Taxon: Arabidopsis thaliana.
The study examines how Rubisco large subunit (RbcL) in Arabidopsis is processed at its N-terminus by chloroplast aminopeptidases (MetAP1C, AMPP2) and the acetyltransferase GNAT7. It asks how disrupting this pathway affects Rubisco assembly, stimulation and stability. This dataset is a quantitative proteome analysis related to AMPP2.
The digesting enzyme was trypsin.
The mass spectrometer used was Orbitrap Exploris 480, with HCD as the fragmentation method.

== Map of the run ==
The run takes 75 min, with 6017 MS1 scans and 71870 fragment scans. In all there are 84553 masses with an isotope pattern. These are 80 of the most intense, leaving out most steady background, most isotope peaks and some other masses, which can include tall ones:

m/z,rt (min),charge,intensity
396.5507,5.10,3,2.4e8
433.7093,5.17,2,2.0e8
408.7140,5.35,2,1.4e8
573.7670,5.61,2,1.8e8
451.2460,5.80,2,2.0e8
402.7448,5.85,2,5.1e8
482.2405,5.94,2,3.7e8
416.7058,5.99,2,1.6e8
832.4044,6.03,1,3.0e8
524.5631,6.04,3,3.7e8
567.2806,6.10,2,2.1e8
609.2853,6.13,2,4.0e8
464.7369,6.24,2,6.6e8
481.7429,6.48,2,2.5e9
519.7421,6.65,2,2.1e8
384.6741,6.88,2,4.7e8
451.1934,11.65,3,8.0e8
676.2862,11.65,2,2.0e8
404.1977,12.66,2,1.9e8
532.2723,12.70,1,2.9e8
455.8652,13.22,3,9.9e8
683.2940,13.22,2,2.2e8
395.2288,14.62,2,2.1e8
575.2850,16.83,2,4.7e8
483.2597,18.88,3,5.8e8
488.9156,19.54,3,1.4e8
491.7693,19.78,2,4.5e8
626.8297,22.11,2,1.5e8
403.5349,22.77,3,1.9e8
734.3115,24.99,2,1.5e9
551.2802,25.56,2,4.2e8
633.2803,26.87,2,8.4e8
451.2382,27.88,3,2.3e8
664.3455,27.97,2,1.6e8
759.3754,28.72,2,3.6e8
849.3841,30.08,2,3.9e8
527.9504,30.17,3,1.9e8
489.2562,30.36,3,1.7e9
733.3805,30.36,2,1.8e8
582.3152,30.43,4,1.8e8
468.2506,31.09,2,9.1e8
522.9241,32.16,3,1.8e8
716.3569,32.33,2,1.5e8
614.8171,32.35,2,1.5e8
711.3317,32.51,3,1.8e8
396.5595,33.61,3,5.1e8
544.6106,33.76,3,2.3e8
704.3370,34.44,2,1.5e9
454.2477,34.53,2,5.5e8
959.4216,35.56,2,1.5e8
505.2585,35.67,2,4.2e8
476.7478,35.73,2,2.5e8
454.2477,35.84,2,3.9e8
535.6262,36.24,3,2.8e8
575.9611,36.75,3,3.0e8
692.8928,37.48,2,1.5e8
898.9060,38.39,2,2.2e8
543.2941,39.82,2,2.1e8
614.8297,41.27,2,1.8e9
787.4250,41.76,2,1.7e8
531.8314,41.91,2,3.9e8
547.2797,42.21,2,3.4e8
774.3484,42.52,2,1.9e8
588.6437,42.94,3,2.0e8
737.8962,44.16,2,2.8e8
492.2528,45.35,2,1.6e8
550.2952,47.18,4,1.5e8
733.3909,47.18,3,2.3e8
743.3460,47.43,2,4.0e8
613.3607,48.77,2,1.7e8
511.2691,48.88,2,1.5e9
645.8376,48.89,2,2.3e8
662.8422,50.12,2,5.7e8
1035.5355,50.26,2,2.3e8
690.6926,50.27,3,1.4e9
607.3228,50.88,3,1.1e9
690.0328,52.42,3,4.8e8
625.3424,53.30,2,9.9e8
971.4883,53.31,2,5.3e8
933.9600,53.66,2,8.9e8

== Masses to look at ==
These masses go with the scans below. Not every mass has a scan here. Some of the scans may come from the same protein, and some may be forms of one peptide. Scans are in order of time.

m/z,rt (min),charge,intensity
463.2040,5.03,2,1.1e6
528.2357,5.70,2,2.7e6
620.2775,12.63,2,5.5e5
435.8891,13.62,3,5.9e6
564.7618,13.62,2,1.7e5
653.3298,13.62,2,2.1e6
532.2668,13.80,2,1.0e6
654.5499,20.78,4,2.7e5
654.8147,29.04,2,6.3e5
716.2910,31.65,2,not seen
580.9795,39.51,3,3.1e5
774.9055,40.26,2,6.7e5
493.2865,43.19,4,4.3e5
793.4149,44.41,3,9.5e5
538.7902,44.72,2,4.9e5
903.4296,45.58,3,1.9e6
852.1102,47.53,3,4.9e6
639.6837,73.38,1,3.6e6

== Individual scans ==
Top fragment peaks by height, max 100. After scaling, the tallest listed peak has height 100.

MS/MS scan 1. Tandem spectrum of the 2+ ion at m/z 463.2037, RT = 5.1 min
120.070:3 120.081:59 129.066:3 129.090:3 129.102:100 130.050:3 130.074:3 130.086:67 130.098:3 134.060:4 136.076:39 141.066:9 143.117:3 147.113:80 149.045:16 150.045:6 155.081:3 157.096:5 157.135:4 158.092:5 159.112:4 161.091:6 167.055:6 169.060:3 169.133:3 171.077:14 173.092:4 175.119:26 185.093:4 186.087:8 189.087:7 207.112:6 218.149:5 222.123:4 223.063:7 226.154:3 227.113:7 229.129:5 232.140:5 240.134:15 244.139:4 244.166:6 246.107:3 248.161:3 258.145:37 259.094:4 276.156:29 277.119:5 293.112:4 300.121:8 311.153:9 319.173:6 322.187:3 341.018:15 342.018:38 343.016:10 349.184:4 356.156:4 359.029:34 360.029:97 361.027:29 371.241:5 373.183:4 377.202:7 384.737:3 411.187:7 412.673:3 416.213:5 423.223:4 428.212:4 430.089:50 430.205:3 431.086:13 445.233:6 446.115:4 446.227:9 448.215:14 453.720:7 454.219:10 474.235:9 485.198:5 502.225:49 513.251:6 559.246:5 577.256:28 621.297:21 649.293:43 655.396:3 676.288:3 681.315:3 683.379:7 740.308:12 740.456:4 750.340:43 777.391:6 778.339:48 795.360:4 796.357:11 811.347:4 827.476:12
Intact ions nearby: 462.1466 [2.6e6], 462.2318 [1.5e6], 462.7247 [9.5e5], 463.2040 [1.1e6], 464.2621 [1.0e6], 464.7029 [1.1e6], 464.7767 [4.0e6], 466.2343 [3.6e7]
Peak annotations: 175.12 [y1 +R] | 232.14 [y2 +G] | 319.17 [y3 +S] | 448.22 [y4 +E] | 577.26 [y5 +E] | 811.35 [y7 +AY] | 186.09 [b3 +GGA] | 430.21 [y4-H2O] | 559.25 [y5-H2O] | 158.09 [a3] | 136.08 [immonium Y]
Leading candidate: GGAYEESGR 90%
Protein: Alpha-galactosidase (Q9LIN8)
Probably co-isolated: SREEFEK, 2+, precursor 462.72. Ions: 147.11 [y1] | 244.14 [b2] | 276.16 [y2] | 373.18 [b3] | 423.22 [y3] | 502.23 [b4] | 649.29 [b5] | 778.34 [b6]

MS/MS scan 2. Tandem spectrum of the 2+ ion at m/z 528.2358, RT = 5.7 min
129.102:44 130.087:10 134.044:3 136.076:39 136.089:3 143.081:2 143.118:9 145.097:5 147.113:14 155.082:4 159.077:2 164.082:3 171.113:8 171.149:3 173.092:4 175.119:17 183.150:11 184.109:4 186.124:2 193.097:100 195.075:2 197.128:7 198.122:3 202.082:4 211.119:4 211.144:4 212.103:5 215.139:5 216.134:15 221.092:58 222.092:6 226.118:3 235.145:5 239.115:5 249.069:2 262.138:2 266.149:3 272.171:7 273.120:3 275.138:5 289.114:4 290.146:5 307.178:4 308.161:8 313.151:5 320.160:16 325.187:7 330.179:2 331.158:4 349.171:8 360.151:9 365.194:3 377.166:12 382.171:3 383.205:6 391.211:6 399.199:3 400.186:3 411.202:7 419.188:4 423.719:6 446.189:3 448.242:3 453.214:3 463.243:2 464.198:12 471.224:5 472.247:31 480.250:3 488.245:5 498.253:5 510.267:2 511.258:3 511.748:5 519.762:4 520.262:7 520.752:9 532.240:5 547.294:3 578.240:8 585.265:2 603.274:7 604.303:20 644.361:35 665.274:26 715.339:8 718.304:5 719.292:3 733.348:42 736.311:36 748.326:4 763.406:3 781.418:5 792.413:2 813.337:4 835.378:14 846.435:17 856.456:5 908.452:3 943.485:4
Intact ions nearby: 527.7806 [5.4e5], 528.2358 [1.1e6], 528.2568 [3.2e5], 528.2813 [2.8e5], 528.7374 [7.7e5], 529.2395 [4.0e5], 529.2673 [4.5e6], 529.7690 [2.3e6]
Peak annotations: 134.04 [y1 +D] | 249.07 [y2 +D] | 377.17 [y3 +K] | 464.20 [y4 +S] | 578.24 [y5 +N] | 665.27 [y6 +S] | 736.31 [y7 +A] | 835.38 [y8 +V] | 221.09 [b2 +GY] | 320.16 [b3 +V] | 446.19 [y4-H2O] | 718.30 [y7-H2O] | 193.10 [a2] | 273.12 [internal ASN] | 289.11 [internal SNS] | 313.15 [internal SKD-H2O] | 330.18 [internal NSK] | 331.16 [internal SKD] | 360.15 [internal ASNS] | 136.08 [immonium Y]
Leading candidate: GYVASNSKDD 99%
Protein: Elongation factor 1-alpha 1 (A1, P0DH99)

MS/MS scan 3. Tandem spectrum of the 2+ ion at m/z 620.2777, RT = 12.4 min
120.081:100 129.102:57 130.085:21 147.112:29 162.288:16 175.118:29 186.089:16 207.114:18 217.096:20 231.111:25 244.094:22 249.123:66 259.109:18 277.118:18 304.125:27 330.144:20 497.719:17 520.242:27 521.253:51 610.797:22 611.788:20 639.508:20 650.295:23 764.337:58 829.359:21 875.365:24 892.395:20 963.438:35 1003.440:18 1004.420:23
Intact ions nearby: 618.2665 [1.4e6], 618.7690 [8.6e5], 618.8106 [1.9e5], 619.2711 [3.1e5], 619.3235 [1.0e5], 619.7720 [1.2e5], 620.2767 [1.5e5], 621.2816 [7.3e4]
Peak annotations: 147.11 [y1 +K] | 521.25 [y5] | 650.30 [y6 +E] | 764.34 [y7 +N] | 892.40 [y8 +Q] | 963.44 [y9 +A] | 277.12 [b2 +EF] | 129.10 [y1-H2O] | 130.09 [y1-NH3] | 875.37 [y8-NH3] | 259.11 [b2-H2O] | 330.14 [b3-H2O] | 249.12 [a2] | 120.08 [immonium F]
Leading candidate: EFAQNETDSAK 99%
Protein: Guanine nucleotide-binding protein alpha-1 subunit (GPA1, P18064)

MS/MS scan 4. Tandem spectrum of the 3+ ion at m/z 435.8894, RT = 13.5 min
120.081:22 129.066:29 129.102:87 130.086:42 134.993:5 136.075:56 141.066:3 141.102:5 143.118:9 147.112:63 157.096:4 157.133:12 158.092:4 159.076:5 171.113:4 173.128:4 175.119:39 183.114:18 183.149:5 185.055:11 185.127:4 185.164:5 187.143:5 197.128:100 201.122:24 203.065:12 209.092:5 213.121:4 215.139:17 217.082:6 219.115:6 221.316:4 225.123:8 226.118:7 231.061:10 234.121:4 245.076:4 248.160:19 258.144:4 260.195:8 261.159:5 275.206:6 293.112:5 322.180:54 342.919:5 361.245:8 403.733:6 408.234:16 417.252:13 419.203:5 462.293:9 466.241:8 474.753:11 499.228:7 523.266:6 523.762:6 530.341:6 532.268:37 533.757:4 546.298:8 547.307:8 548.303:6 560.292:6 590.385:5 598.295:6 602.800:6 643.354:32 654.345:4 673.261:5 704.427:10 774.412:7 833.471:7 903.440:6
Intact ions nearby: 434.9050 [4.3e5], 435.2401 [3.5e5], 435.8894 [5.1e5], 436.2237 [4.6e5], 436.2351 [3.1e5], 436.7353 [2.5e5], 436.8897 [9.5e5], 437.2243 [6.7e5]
Peak annotations: 147.11 [y1 +K] | 248.16 [y2 +T] | 361.25 [y3 +L] | 462.29 [y4 +T] | 590.39 [y5 +K] | 704.43 [y6 +N] | 833.47 [y7 +E] | 474.75 [y8^2 +D] | 532.27 [y9^2 +D] | 129.10 [y1-H2O] | 130.09 [y1-NH3] | 408.23 [y7-H2O^2] | 466.24 [y8-NH3^2] | 523.27 [y9-H2O^2] | 225.12 [b2-H2O] | 215.14 [a2]
Leading candidate: EIDDENKTLTK 99%
Protein: AT4G23670 protein (At4g23670, Q9SUR0)

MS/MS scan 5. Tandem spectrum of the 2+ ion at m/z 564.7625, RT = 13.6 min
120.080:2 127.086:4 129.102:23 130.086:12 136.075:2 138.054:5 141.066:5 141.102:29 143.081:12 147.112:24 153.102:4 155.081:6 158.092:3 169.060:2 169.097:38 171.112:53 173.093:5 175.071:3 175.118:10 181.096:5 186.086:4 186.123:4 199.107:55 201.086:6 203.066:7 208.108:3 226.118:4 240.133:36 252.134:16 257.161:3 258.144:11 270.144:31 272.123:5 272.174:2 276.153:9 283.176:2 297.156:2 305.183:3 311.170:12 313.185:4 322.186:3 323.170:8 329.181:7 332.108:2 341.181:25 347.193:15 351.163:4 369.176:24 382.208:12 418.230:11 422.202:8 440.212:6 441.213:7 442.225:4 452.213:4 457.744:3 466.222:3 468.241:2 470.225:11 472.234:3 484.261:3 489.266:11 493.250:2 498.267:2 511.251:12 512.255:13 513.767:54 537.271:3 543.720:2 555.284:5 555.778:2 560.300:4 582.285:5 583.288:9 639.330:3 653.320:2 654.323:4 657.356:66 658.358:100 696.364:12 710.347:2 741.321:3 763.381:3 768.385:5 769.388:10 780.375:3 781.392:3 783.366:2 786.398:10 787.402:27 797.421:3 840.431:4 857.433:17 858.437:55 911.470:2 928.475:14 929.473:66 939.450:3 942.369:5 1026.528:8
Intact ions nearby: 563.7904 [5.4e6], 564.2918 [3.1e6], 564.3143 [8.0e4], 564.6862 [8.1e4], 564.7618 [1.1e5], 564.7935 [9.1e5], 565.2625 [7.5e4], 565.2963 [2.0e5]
Peak annotations: 175.12 [y1 +R] | 272.17 [y2 +P] | 498.27 [y4 +PE] | 696.36 [y6 +PT] | 797.42 [y7 +T] | 203.07 [b2 +SD] | 332.11 [b3 +E] | 158.09 [y1-NH3] | 582.29 [y5-NH3] | 780.38 [y7-NH3] | 175.07 [a2]
Leading candidate: SDETPTPEPR 90%
Protein: DExH-box ATP-dependent RNA helicase DExH10 (HEN2, Q9ZVW2)
Probably co-isolated: TPAAEPAAAAEK, 2+, precursor 563.79. Ions: 147.11 [y1] | 199.11 [b2] | 270.14 [b3] | 276.15 [y2] | 341.18 [b4] | 347.19 [y3] | 418.23 [y4] | 470.23 [b5] | 489.27 [y5] | 560.30 [y6] | 657.36 [y7] | 786.40 [y8] | 857.43 [y9] | 928.48 [y10]

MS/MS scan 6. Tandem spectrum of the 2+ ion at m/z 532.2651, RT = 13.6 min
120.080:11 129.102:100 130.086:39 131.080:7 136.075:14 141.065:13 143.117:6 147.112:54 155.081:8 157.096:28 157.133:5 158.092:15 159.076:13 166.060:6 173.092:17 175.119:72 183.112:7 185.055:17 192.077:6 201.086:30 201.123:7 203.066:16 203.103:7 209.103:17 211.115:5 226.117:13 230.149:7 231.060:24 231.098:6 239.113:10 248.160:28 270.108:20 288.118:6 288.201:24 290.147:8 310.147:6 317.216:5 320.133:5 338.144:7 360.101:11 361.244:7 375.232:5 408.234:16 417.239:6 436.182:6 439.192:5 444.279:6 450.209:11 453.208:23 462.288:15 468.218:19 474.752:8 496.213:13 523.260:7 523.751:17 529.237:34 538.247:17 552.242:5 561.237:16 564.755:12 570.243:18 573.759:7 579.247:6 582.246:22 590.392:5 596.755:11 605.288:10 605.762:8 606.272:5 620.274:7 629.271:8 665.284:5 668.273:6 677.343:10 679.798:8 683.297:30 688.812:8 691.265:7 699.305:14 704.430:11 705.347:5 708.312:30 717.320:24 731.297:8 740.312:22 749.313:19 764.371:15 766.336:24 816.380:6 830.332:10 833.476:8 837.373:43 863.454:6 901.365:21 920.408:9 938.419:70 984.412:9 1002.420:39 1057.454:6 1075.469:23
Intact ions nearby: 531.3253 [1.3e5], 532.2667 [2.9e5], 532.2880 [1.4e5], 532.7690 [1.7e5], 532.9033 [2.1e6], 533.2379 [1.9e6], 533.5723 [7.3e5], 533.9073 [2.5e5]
Compared with scan 4, this peptide measures about 242.13 Da lighter. Recurring here: scan 4's y1, y2, y3, y4, y5, y6, y7 and y8^2.
Peak annotations: 147.11 [y1 +K] | 248.16 [y2 +T] | 361.24 [y3 +L] | 462.29 [y4 +T] | 590.39 [y5 +K] | 704.43 [y6 +N] | 833.48 [y7 +E] | 417.24 [y7^2] | 474.75 [y8^2 +D] | 231.06 [b2 +DD] | 360.10 [b3 +E] | 816.38 [b7] | 129.10 [y1-H2O] | 130.09 [y1-NH3] | 230.15 [y2-H2O] | 444.28 [y4-H2O] | 408.23 [y7-H2O^2] | 450.21 [b8-H2O^2] | 203.07 [a2] | 523.26 [precursor-H2O^2] | 523.75 [precursor-NH3^2]
Leading candidate: DDENKTLTK 99%
Protein: AT4G23670 protein (At4g23670, Q9SUR0)

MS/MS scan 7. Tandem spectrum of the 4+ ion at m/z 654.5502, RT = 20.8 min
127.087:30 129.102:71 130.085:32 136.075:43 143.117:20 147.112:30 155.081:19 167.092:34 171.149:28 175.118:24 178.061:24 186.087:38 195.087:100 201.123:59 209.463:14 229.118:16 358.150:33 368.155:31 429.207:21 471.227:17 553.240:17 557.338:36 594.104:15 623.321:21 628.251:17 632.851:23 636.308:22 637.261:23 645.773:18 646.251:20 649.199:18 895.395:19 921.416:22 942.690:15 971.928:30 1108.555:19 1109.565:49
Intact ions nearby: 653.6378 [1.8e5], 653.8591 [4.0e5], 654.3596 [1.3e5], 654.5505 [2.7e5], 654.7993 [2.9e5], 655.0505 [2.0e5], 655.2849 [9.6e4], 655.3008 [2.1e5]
Peak annotations: -
Leading candidate: no reliable match

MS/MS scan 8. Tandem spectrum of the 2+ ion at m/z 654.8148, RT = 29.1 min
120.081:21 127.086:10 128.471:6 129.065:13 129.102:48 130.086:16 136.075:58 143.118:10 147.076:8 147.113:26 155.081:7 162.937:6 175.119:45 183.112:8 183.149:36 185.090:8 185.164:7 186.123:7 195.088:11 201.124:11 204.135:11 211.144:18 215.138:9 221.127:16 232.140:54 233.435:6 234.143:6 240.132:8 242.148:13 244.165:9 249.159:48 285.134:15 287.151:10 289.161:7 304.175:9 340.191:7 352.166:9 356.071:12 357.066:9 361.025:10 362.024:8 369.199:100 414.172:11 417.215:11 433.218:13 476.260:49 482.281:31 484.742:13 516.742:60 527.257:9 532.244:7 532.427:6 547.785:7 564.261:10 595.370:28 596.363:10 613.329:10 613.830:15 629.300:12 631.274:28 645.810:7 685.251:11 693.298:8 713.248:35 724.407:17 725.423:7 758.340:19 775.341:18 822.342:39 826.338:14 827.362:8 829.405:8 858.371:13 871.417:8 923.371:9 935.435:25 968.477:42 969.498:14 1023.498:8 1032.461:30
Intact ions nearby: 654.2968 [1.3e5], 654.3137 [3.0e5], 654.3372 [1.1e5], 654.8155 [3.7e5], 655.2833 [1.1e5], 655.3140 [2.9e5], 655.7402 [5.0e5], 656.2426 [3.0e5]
Peak annotations: 175.12 [y1 +R] | 289.16 [y2 +N] | 417.22 [y3 +Q] | 564.26 [y4 +M[Oxidation]] | 693.30 [y5 +E] | 822.34 [y6 +E] | 935.44 [y7 +L] | 1032.46 [y8 +P] | 516.74 [y8^2] | 629.30 [y5-CH4SO] | 758.34 [y6-CH4SO] | 968.48 [y8-CH4SO] | 484.74 [y8-CH4SO^2] | 249.16 [a2] | 645.81 [precursor-H2O^2] | 136.08 [immonium Y]
Leading candidate: YIPLEEM[Oxidation]QNR 99%
Protein: Methionine--tRNA ligase, cytoplasmic (At4g13780, Q9SVN5)

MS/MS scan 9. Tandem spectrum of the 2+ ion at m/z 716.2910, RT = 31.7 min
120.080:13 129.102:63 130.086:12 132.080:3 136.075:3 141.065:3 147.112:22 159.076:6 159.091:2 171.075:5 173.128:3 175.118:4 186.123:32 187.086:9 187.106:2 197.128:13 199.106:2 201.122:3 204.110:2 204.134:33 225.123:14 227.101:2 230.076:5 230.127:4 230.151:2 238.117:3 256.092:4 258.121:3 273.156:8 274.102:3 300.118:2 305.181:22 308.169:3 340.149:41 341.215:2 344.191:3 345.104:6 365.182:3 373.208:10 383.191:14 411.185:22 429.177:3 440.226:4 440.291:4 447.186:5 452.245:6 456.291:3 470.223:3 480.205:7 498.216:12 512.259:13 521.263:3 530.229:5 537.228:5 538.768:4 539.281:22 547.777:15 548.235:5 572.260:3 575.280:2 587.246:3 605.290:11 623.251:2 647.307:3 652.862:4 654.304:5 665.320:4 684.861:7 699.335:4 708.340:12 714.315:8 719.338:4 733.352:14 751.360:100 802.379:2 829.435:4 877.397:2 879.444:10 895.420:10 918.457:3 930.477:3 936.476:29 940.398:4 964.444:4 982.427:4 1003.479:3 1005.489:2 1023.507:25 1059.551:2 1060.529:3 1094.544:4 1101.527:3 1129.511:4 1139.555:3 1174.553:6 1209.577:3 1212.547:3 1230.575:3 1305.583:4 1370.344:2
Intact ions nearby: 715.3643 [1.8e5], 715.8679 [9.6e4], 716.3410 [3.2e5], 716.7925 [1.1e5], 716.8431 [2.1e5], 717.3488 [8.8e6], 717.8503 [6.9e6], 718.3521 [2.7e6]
Peak annotations: 147.11 [y1 +K] | 530.23 [y4 +GYM[Dioxidation]] | 714.32 [y6 +PS] | 940.40 [y8 +PE] | 230.08 [b2 +ND] | 345.10 [b3 +D] | 129.10 [y1-H2O] | 130.09 [y1-NH3] | 120.08 [immonium F] | 136.08 [immonium Y]
Leading candidate: NDDFPEPSGYM[Dioxidation]K 40%; anything else 60%
Protein: AT4G23670 protein (At4g23670, Q9SUR0), if the peptide is right

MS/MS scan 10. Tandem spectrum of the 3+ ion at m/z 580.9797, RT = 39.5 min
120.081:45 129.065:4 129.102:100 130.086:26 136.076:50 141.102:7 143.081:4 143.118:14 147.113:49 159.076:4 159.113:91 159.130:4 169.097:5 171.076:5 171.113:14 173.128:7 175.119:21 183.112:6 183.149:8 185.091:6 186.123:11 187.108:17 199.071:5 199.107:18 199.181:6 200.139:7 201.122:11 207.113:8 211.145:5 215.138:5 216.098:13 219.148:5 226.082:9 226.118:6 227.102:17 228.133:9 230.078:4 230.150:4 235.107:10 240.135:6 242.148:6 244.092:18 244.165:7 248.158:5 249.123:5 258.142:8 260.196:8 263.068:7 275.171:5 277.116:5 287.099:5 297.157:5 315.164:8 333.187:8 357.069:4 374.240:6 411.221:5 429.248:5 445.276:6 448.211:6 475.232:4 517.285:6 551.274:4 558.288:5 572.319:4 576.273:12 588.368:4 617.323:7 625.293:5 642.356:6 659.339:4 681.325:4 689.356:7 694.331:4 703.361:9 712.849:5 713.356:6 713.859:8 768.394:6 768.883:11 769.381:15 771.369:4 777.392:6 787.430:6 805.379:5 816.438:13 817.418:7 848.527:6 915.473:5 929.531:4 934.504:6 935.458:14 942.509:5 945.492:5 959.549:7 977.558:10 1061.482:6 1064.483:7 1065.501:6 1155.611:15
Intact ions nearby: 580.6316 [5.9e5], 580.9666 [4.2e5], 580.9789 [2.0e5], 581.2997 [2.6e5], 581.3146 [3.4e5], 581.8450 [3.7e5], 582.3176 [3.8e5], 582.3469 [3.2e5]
Peak annotations: 175.12 [y1 +R] | 333.19 [y3 +SA] | 448.21 [y4 +D] | 576.27 [y5 +Q] | 689.36 [y6 +L] | 817.42 [y7 +Q] | 1155.61 [y10 +PLQ] | 642.36 [y11^2 +K] | 244.09 [b2 +NE] | 226.08 [b2-H2O] | 216.10 [a2]
Leading candidate: NELTKPLQQLQDSAR 90%
Protein: DExH-box ATP-dependent RNA helicase DExH10 (HEN2, Q9ZVW2)

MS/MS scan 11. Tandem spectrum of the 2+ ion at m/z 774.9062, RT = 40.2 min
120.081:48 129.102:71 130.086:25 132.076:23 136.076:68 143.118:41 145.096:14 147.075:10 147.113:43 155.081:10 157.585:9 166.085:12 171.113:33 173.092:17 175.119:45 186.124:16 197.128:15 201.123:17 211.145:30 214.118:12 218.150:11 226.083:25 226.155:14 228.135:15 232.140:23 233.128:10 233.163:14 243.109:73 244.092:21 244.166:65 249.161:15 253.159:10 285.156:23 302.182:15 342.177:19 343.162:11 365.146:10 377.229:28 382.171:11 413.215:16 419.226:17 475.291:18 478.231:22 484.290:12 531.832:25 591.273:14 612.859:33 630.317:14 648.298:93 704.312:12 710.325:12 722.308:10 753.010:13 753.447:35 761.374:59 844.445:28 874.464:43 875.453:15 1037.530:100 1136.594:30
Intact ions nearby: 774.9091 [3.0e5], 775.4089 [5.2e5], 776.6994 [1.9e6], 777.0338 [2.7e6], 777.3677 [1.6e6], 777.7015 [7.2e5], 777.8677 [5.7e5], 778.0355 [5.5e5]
Peak annotations: 147.11 [y1 +K] | 419.23 [y4 +GSQ] | 591.27 [y6 +GD] | 648.30 [y7 +G] | 761.37 [y8 +I] | 874.46 [y9 +I] | 1037.53 [y10 +Y] | 1136.59 [y11 +V] | 171.11 [b2 +GI] | 285.16 [b3 +N] | 413.22 [b4 +Q] | 129.10 [y1-H2O] | 130.09 [y1-NH3] | 143.12 [a2] | 228.14 [internal IGG] | 342.18 [internal NQV] | 343.16 [internal IGGD] | 136.08 [immonium Y]
Leading candidate: GINQVYIIGGDGSQK 99%
Protein: ATP-dependent 6-phosphofructokinase 1 (PFK1, Q9M0F9)

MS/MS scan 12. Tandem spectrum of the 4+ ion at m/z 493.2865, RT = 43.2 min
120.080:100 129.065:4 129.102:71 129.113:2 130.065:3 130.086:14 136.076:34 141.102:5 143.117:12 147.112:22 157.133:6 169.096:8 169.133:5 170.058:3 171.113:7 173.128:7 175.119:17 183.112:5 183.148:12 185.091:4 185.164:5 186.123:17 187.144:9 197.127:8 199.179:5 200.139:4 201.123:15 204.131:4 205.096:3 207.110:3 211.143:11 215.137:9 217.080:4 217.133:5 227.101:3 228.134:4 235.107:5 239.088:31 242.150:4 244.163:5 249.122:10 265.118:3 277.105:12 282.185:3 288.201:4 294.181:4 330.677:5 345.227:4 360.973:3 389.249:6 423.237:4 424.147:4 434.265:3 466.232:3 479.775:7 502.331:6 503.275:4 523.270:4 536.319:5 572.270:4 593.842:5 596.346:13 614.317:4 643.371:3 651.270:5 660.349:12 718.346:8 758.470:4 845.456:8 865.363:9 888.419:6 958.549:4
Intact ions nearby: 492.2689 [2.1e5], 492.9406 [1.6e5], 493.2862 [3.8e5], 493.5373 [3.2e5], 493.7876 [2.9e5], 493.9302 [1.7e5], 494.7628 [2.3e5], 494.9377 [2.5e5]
Peak annotations: 175.12 [y1 +R] | 660.35 [y5] | 330.68 [y5^2] | 845.46 [y7 +GK] | 423.24 [y7^2] | 958.55 [y8 +L] | 479.78 [y8^2] | 536.32 [y9^2 +I] | 596.35 [y5-CH4SO] | 249.12 [a2] | 120.08 [immonium F] | 129.11 [immonium R]
Leading candidate: FEGKPLVQILGKPM[Oxidation]IQR 90%
Protein: 3-deoxy-manno-octulosonate cytidylyltransferase, mitochondrial (KDSB, Q9C920)

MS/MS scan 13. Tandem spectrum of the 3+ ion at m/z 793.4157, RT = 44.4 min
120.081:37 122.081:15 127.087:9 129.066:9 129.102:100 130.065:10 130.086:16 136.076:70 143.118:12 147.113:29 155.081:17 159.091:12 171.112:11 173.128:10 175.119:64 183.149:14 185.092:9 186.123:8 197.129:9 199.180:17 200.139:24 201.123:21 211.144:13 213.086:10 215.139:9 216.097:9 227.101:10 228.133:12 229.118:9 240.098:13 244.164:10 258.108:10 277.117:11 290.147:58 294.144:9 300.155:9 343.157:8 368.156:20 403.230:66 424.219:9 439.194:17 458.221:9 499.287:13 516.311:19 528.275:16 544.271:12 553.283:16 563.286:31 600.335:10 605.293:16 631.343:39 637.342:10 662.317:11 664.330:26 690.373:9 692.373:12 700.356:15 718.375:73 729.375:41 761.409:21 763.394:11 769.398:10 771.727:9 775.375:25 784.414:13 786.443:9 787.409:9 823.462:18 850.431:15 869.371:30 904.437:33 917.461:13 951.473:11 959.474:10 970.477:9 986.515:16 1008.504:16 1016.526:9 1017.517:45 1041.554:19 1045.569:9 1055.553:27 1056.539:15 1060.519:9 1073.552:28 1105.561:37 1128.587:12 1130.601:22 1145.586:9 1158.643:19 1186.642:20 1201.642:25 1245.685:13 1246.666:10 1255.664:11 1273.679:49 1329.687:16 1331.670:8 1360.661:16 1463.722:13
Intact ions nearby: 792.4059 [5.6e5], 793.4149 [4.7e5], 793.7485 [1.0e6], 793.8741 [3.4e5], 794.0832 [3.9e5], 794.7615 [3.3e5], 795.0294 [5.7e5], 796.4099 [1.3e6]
Peak annotations: 147.11 [y1 +K] | 563.29 [y5] | 664.33 [y6 +T] | 763.39 [y7 +V] | 850.43 [y8 +S] | 951.47 [y9 +T] | 1008.50 [y10 +G] | 1105.56 [y11 +P] | 553.28 [y11^2] | 823.46 [b7] | 986.52 [b8 +Y] | 1073.55 [b9 +S] | 1186.64 [b10 +I] | 1273.68 [b11 +S] | 637.34 [b11^2] | 129.10 [y1-H2O] | 130.09 [y1-NH3] | 200.14 [y2-H2O] | 201.12 [y2-NH3] | 499.29 [y5-CH4SO] | 600.34 [y6-CH4SO] | 1041.55 [y11-CH4SO] | 544.27 [y11-H2O^2] | 1128.59 [y12-CH4SO] | 692.37 [b6-H2O] | 403.23 [b7-H2O^2] | 1055.55 [b9-H2O] | 1056.54 [b9-NH3] | 528.28 [b9-H2O^2] | 1255.66 [b11-H2O] | 215.14 [a2] | 1045.57 [a9] | 1158.64 [a10] | 1245.69 [a11] | 787.41 [precursor-H2O^3] | 300.16 [internal TPT] | 136.08 [immonium Y]
Leading candidate: ELDRPVLYSISPGTSVTPTM[Oxidation]AK 99%
Protein: Alpha-galactosidase (Q9LIN8)
Probably co-isolated: EQQALLELEDTAAR, 2+, precursor 793.91. Ions: 175.12 [y1] | 258.11 [b2] | 904.44 [y8] | 1017.52 [y9] | 1130.60 [y10] | 1201.64 [y11]

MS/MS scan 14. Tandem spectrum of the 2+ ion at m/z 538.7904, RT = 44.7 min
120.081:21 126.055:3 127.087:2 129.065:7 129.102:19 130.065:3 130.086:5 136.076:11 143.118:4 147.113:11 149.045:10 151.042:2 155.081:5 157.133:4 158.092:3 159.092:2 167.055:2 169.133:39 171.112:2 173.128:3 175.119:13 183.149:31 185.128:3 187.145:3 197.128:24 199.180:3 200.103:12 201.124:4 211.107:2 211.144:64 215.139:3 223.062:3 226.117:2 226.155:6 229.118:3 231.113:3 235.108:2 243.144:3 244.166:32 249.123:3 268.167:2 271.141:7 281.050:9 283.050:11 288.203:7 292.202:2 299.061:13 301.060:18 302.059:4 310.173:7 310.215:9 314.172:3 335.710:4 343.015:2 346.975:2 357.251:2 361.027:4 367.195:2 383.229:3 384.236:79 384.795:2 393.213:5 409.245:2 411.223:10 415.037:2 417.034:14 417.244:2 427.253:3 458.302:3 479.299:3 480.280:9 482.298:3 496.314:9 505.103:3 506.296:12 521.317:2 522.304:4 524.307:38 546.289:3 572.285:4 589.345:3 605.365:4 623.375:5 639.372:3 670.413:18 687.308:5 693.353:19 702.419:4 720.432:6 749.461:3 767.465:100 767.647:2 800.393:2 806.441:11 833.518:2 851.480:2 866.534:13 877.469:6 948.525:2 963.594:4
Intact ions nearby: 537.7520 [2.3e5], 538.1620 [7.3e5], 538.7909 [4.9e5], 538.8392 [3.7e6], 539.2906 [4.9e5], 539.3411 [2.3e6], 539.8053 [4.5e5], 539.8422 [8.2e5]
Peak annotations: 175.12 [y1 +R] | 288.20 [y2 +I] | 417.24 [y3 +E] | 546.29 [y4 +E] | 693.35 [y5 +F] | 806.44 [y6 +I] | 877.47 [y7 +A] | 948.53 [y8 +A] | 129.07 [b2 +GA] | 200.10 [b3 +A] | 271.14 [b4 +A] | 158.09 [y1-NH3] | 243.14 [a4] | 120.08 [immonium F]
Leading candidate: GAAAIFEEIR 90%
Protein: ATP-dependent 6-phosphofructokinase 1 (PFK1, Q9M0F9)

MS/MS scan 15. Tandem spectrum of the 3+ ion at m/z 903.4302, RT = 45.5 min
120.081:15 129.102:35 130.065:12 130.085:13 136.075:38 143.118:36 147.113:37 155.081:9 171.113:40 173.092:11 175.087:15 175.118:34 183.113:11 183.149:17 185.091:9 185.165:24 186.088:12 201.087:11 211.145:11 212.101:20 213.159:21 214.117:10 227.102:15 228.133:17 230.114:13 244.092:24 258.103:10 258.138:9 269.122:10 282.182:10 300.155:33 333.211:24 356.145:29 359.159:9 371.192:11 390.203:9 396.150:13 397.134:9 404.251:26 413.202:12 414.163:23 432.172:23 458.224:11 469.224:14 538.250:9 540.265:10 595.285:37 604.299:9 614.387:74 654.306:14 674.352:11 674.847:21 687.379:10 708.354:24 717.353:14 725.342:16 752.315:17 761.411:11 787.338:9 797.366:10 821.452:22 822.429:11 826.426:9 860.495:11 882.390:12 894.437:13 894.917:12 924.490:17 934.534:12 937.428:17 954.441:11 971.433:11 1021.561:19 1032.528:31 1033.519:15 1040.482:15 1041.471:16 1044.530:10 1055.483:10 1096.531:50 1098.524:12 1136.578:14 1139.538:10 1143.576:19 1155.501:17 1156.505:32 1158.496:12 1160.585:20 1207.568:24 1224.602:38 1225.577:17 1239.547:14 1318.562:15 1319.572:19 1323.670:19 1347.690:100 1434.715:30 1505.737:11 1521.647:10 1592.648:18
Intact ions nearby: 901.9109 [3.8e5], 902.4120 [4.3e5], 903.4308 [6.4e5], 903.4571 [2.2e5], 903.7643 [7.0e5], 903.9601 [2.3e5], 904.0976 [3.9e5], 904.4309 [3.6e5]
Peak annotations: 147.11 [y1 +K] | 333.21 [y3 +SV] | 404.25 [y4 +A] | 614.39 [y6 +PI] | 761.41 [y7 +M[Oxidation]] | 924.49 [y8 +Y] | 1096.53 [y10 +GD] | 1224.60 [y11 +Q] | 1323.67 [y12 +V] | 244.09 [b3 +AGD] | 432.17 [b5 +ST] | 971.43 [b10] | 1156.51 [b12 +NA] | 129.10 [y1-H2O] | 130.09 [y1-NH3] | 1032.53 [y10-CH4SO] | 540.27 [y10-NH3^2] | 1207.57 [y11-NH3] | 1434.72 [y13-NH3] | 717.35 [y13-H2O^2] | 414.16 [b5-H2O] | 882.39 [b9-H2O] | 1239.55 [b13-H2O] | 282.18 [internal PIA] | 356.15 [internal PEE] | 654.31 [internal PEELAN] | 136.08 [immonium Y]
Leading candidate: AGDSTPEELANATQVQGDYM[Oxidation]PIASVK 99%
Protein: Large ribosomal subunit protein eL13x (RPL13D, Q9FF90)

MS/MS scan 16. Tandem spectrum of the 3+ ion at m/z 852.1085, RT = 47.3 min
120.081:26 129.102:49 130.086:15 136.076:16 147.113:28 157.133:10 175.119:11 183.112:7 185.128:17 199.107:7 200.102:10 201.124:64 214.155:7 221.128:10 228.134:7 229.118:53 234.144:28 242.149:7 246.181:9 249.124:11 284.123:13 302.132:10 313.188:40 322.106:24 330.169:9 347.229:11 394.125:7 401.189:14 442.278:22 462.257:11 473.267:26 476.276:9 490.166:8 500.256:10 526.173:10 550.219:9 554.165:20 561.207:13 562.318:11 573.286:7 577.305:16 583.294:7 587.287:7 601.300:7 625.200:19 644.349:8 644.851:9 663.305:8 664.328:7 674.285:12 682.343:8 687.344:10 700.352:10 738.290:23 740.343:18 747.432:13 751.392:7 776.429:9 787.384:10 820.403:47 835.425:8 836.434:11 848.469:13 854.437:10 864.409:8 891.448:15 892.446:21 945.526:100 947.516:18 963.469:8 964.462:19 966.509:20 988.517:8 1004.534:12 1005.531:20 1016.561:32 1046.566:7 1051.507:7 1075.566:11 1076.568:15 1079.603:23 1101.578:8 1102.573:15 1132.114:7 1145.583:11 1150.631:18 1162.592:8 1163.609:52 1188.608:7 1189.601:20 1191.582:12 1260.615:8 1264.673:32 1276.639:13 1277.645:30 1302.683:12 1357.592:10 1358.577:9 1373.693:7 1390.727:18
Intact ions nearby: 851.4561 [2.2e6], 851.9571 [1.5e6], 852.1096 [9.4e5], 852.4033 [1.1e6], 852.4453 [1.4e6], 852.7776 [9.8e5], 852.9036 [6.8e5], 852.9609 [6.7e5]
Peak annotations: 147.11 [y1 +K] | 246.18 [y2 +V] | 476.28 [y4 +TE] | 747.43 [y7 +GLT] | 848.47 [y8 +T] | 945.53 [y9 +P] | 473.27 [y9^2] | 1016.56 [y10 +A] | 1163.61 [y11 +F] | 1264.67 [y12 +T] | 229.12 [b2 +VE] | 330.17 [b3 +T] | 550.22 [b5 +GM[Dioxidation]] | 663.31 [b6 +I] | 1191.58 [b11] | 129.10 [y1-H2O] | 130.09 [y1-NH3] | 1075.57 [y20-H2O^2] | 587.29 [b11-H2O^2] | 1373.69 [b13-H2O] | 687.34 [b13-H2O^2] | 201.12 [a2] | 322.11 [internal TGM[Dioxidation]] | 401.19 [internal PGM[Oxidation]V] | 500.26 [internal PGM[Oxidation]VV] | 601.30 [internal PGM[Oxidation]VVT] | 120.08 [immonium F]
Leading candidate: VETGM[Dioxidation]IKPGM[Oxidation]VVTFAPTGLTTEVK 80%; VETGM[Dioxidation]IKP[Oxidation]GMVVTFAPTGLTTEVK 5%
Positional isomers that this scan does not fully resolve.
Protein: Elongation factor 1-alpha 1 (A1, P0DH99)

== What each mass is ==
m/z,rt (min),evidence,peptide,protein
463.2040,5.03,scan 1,GGAYEESGR,Alpha-galactosidase (Q9LIN8)
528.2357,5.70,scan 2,GYVASNSKDD,A1
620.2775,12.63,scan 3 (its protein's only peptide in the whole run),EFAQNETDSAK,GPA1 (rests on one peptide)
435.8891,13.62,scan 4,EIDDENKTLTK,AT4G23670 protein (Q9SUR0)
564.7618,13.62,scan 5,SDETPTPEPR,HEN2
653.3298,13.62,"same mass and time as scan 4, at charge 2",EIDDENKTLTK,AT4G23670 protein (Q9SUR0)
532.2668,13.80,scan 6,DDENKTLTK,AT4G23670 protein (Q9SUR0)
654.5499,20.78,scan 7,unlabelled,-
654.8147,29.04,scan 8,YIPLEEM[Oxidation]QNR,At4g13780
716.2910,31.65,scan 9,NDDFPEPSGYM[Dioxidation]K (only a guess),"AT4G23670 protein (Q9SUR0), if the peptide is right"
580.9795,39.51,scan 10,NELTKPLQQLQDSAR,HEN2
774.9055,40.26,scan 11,GINQVYIIGGDGSQK,PFK1
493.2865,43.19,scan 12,FEGKPLVQILGKPM[Oxidation]IQR,KDSB
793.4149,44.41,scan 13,ELDRPVLYSISPGTSVTPTM[Oxidation]AK,Alpha-galactosidase (Q9LIN8)
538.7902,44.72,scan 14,GAAAIFEEIR,PFK1
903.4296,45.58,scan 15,AGDSTPEELANATQVQGDYM[Oxidation]PIASVK,RPL13D
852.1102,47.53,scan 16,VETGM[Dioxidation]IKPGM[Oxidation]VVTFAPTGLTTEVK (site uncertain),A1
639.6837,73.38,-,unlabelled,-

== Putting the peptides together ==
- Scans 1 and 13: 2 peptides of Alpha-galactosidase (Q9LIN8). These scans cover residues 165-173 and 247-268 of its 676 residues.
- Scans 2 and 16: 2 peptides of Elongation factor 1-alpha 1 (A1, P0DH99). These scans cover residues 255-278 and 311-320 of its 449 residues.
- Scans 4 and 6: 2 peptides of AT4G23670 protein (At4g23670, Q9SUR0). These scans cover residues 74-84 of its 151 residues. Scan 9 may belong here too.
- Scans 5 and 10: 2 peptides of DExH-box ATP-dependent RNA helicase DExH10 (HEN2, Q9ZVW2). These scans cover residues 24-33 and 878-892 of its 995 residues.
- Scans 11 and 14: 2 peptides of ATP-dependent 6-phosphofructokinase 1 (PFK1, Q9M0F9). These scans cover residues 181-205 of its 473 residues.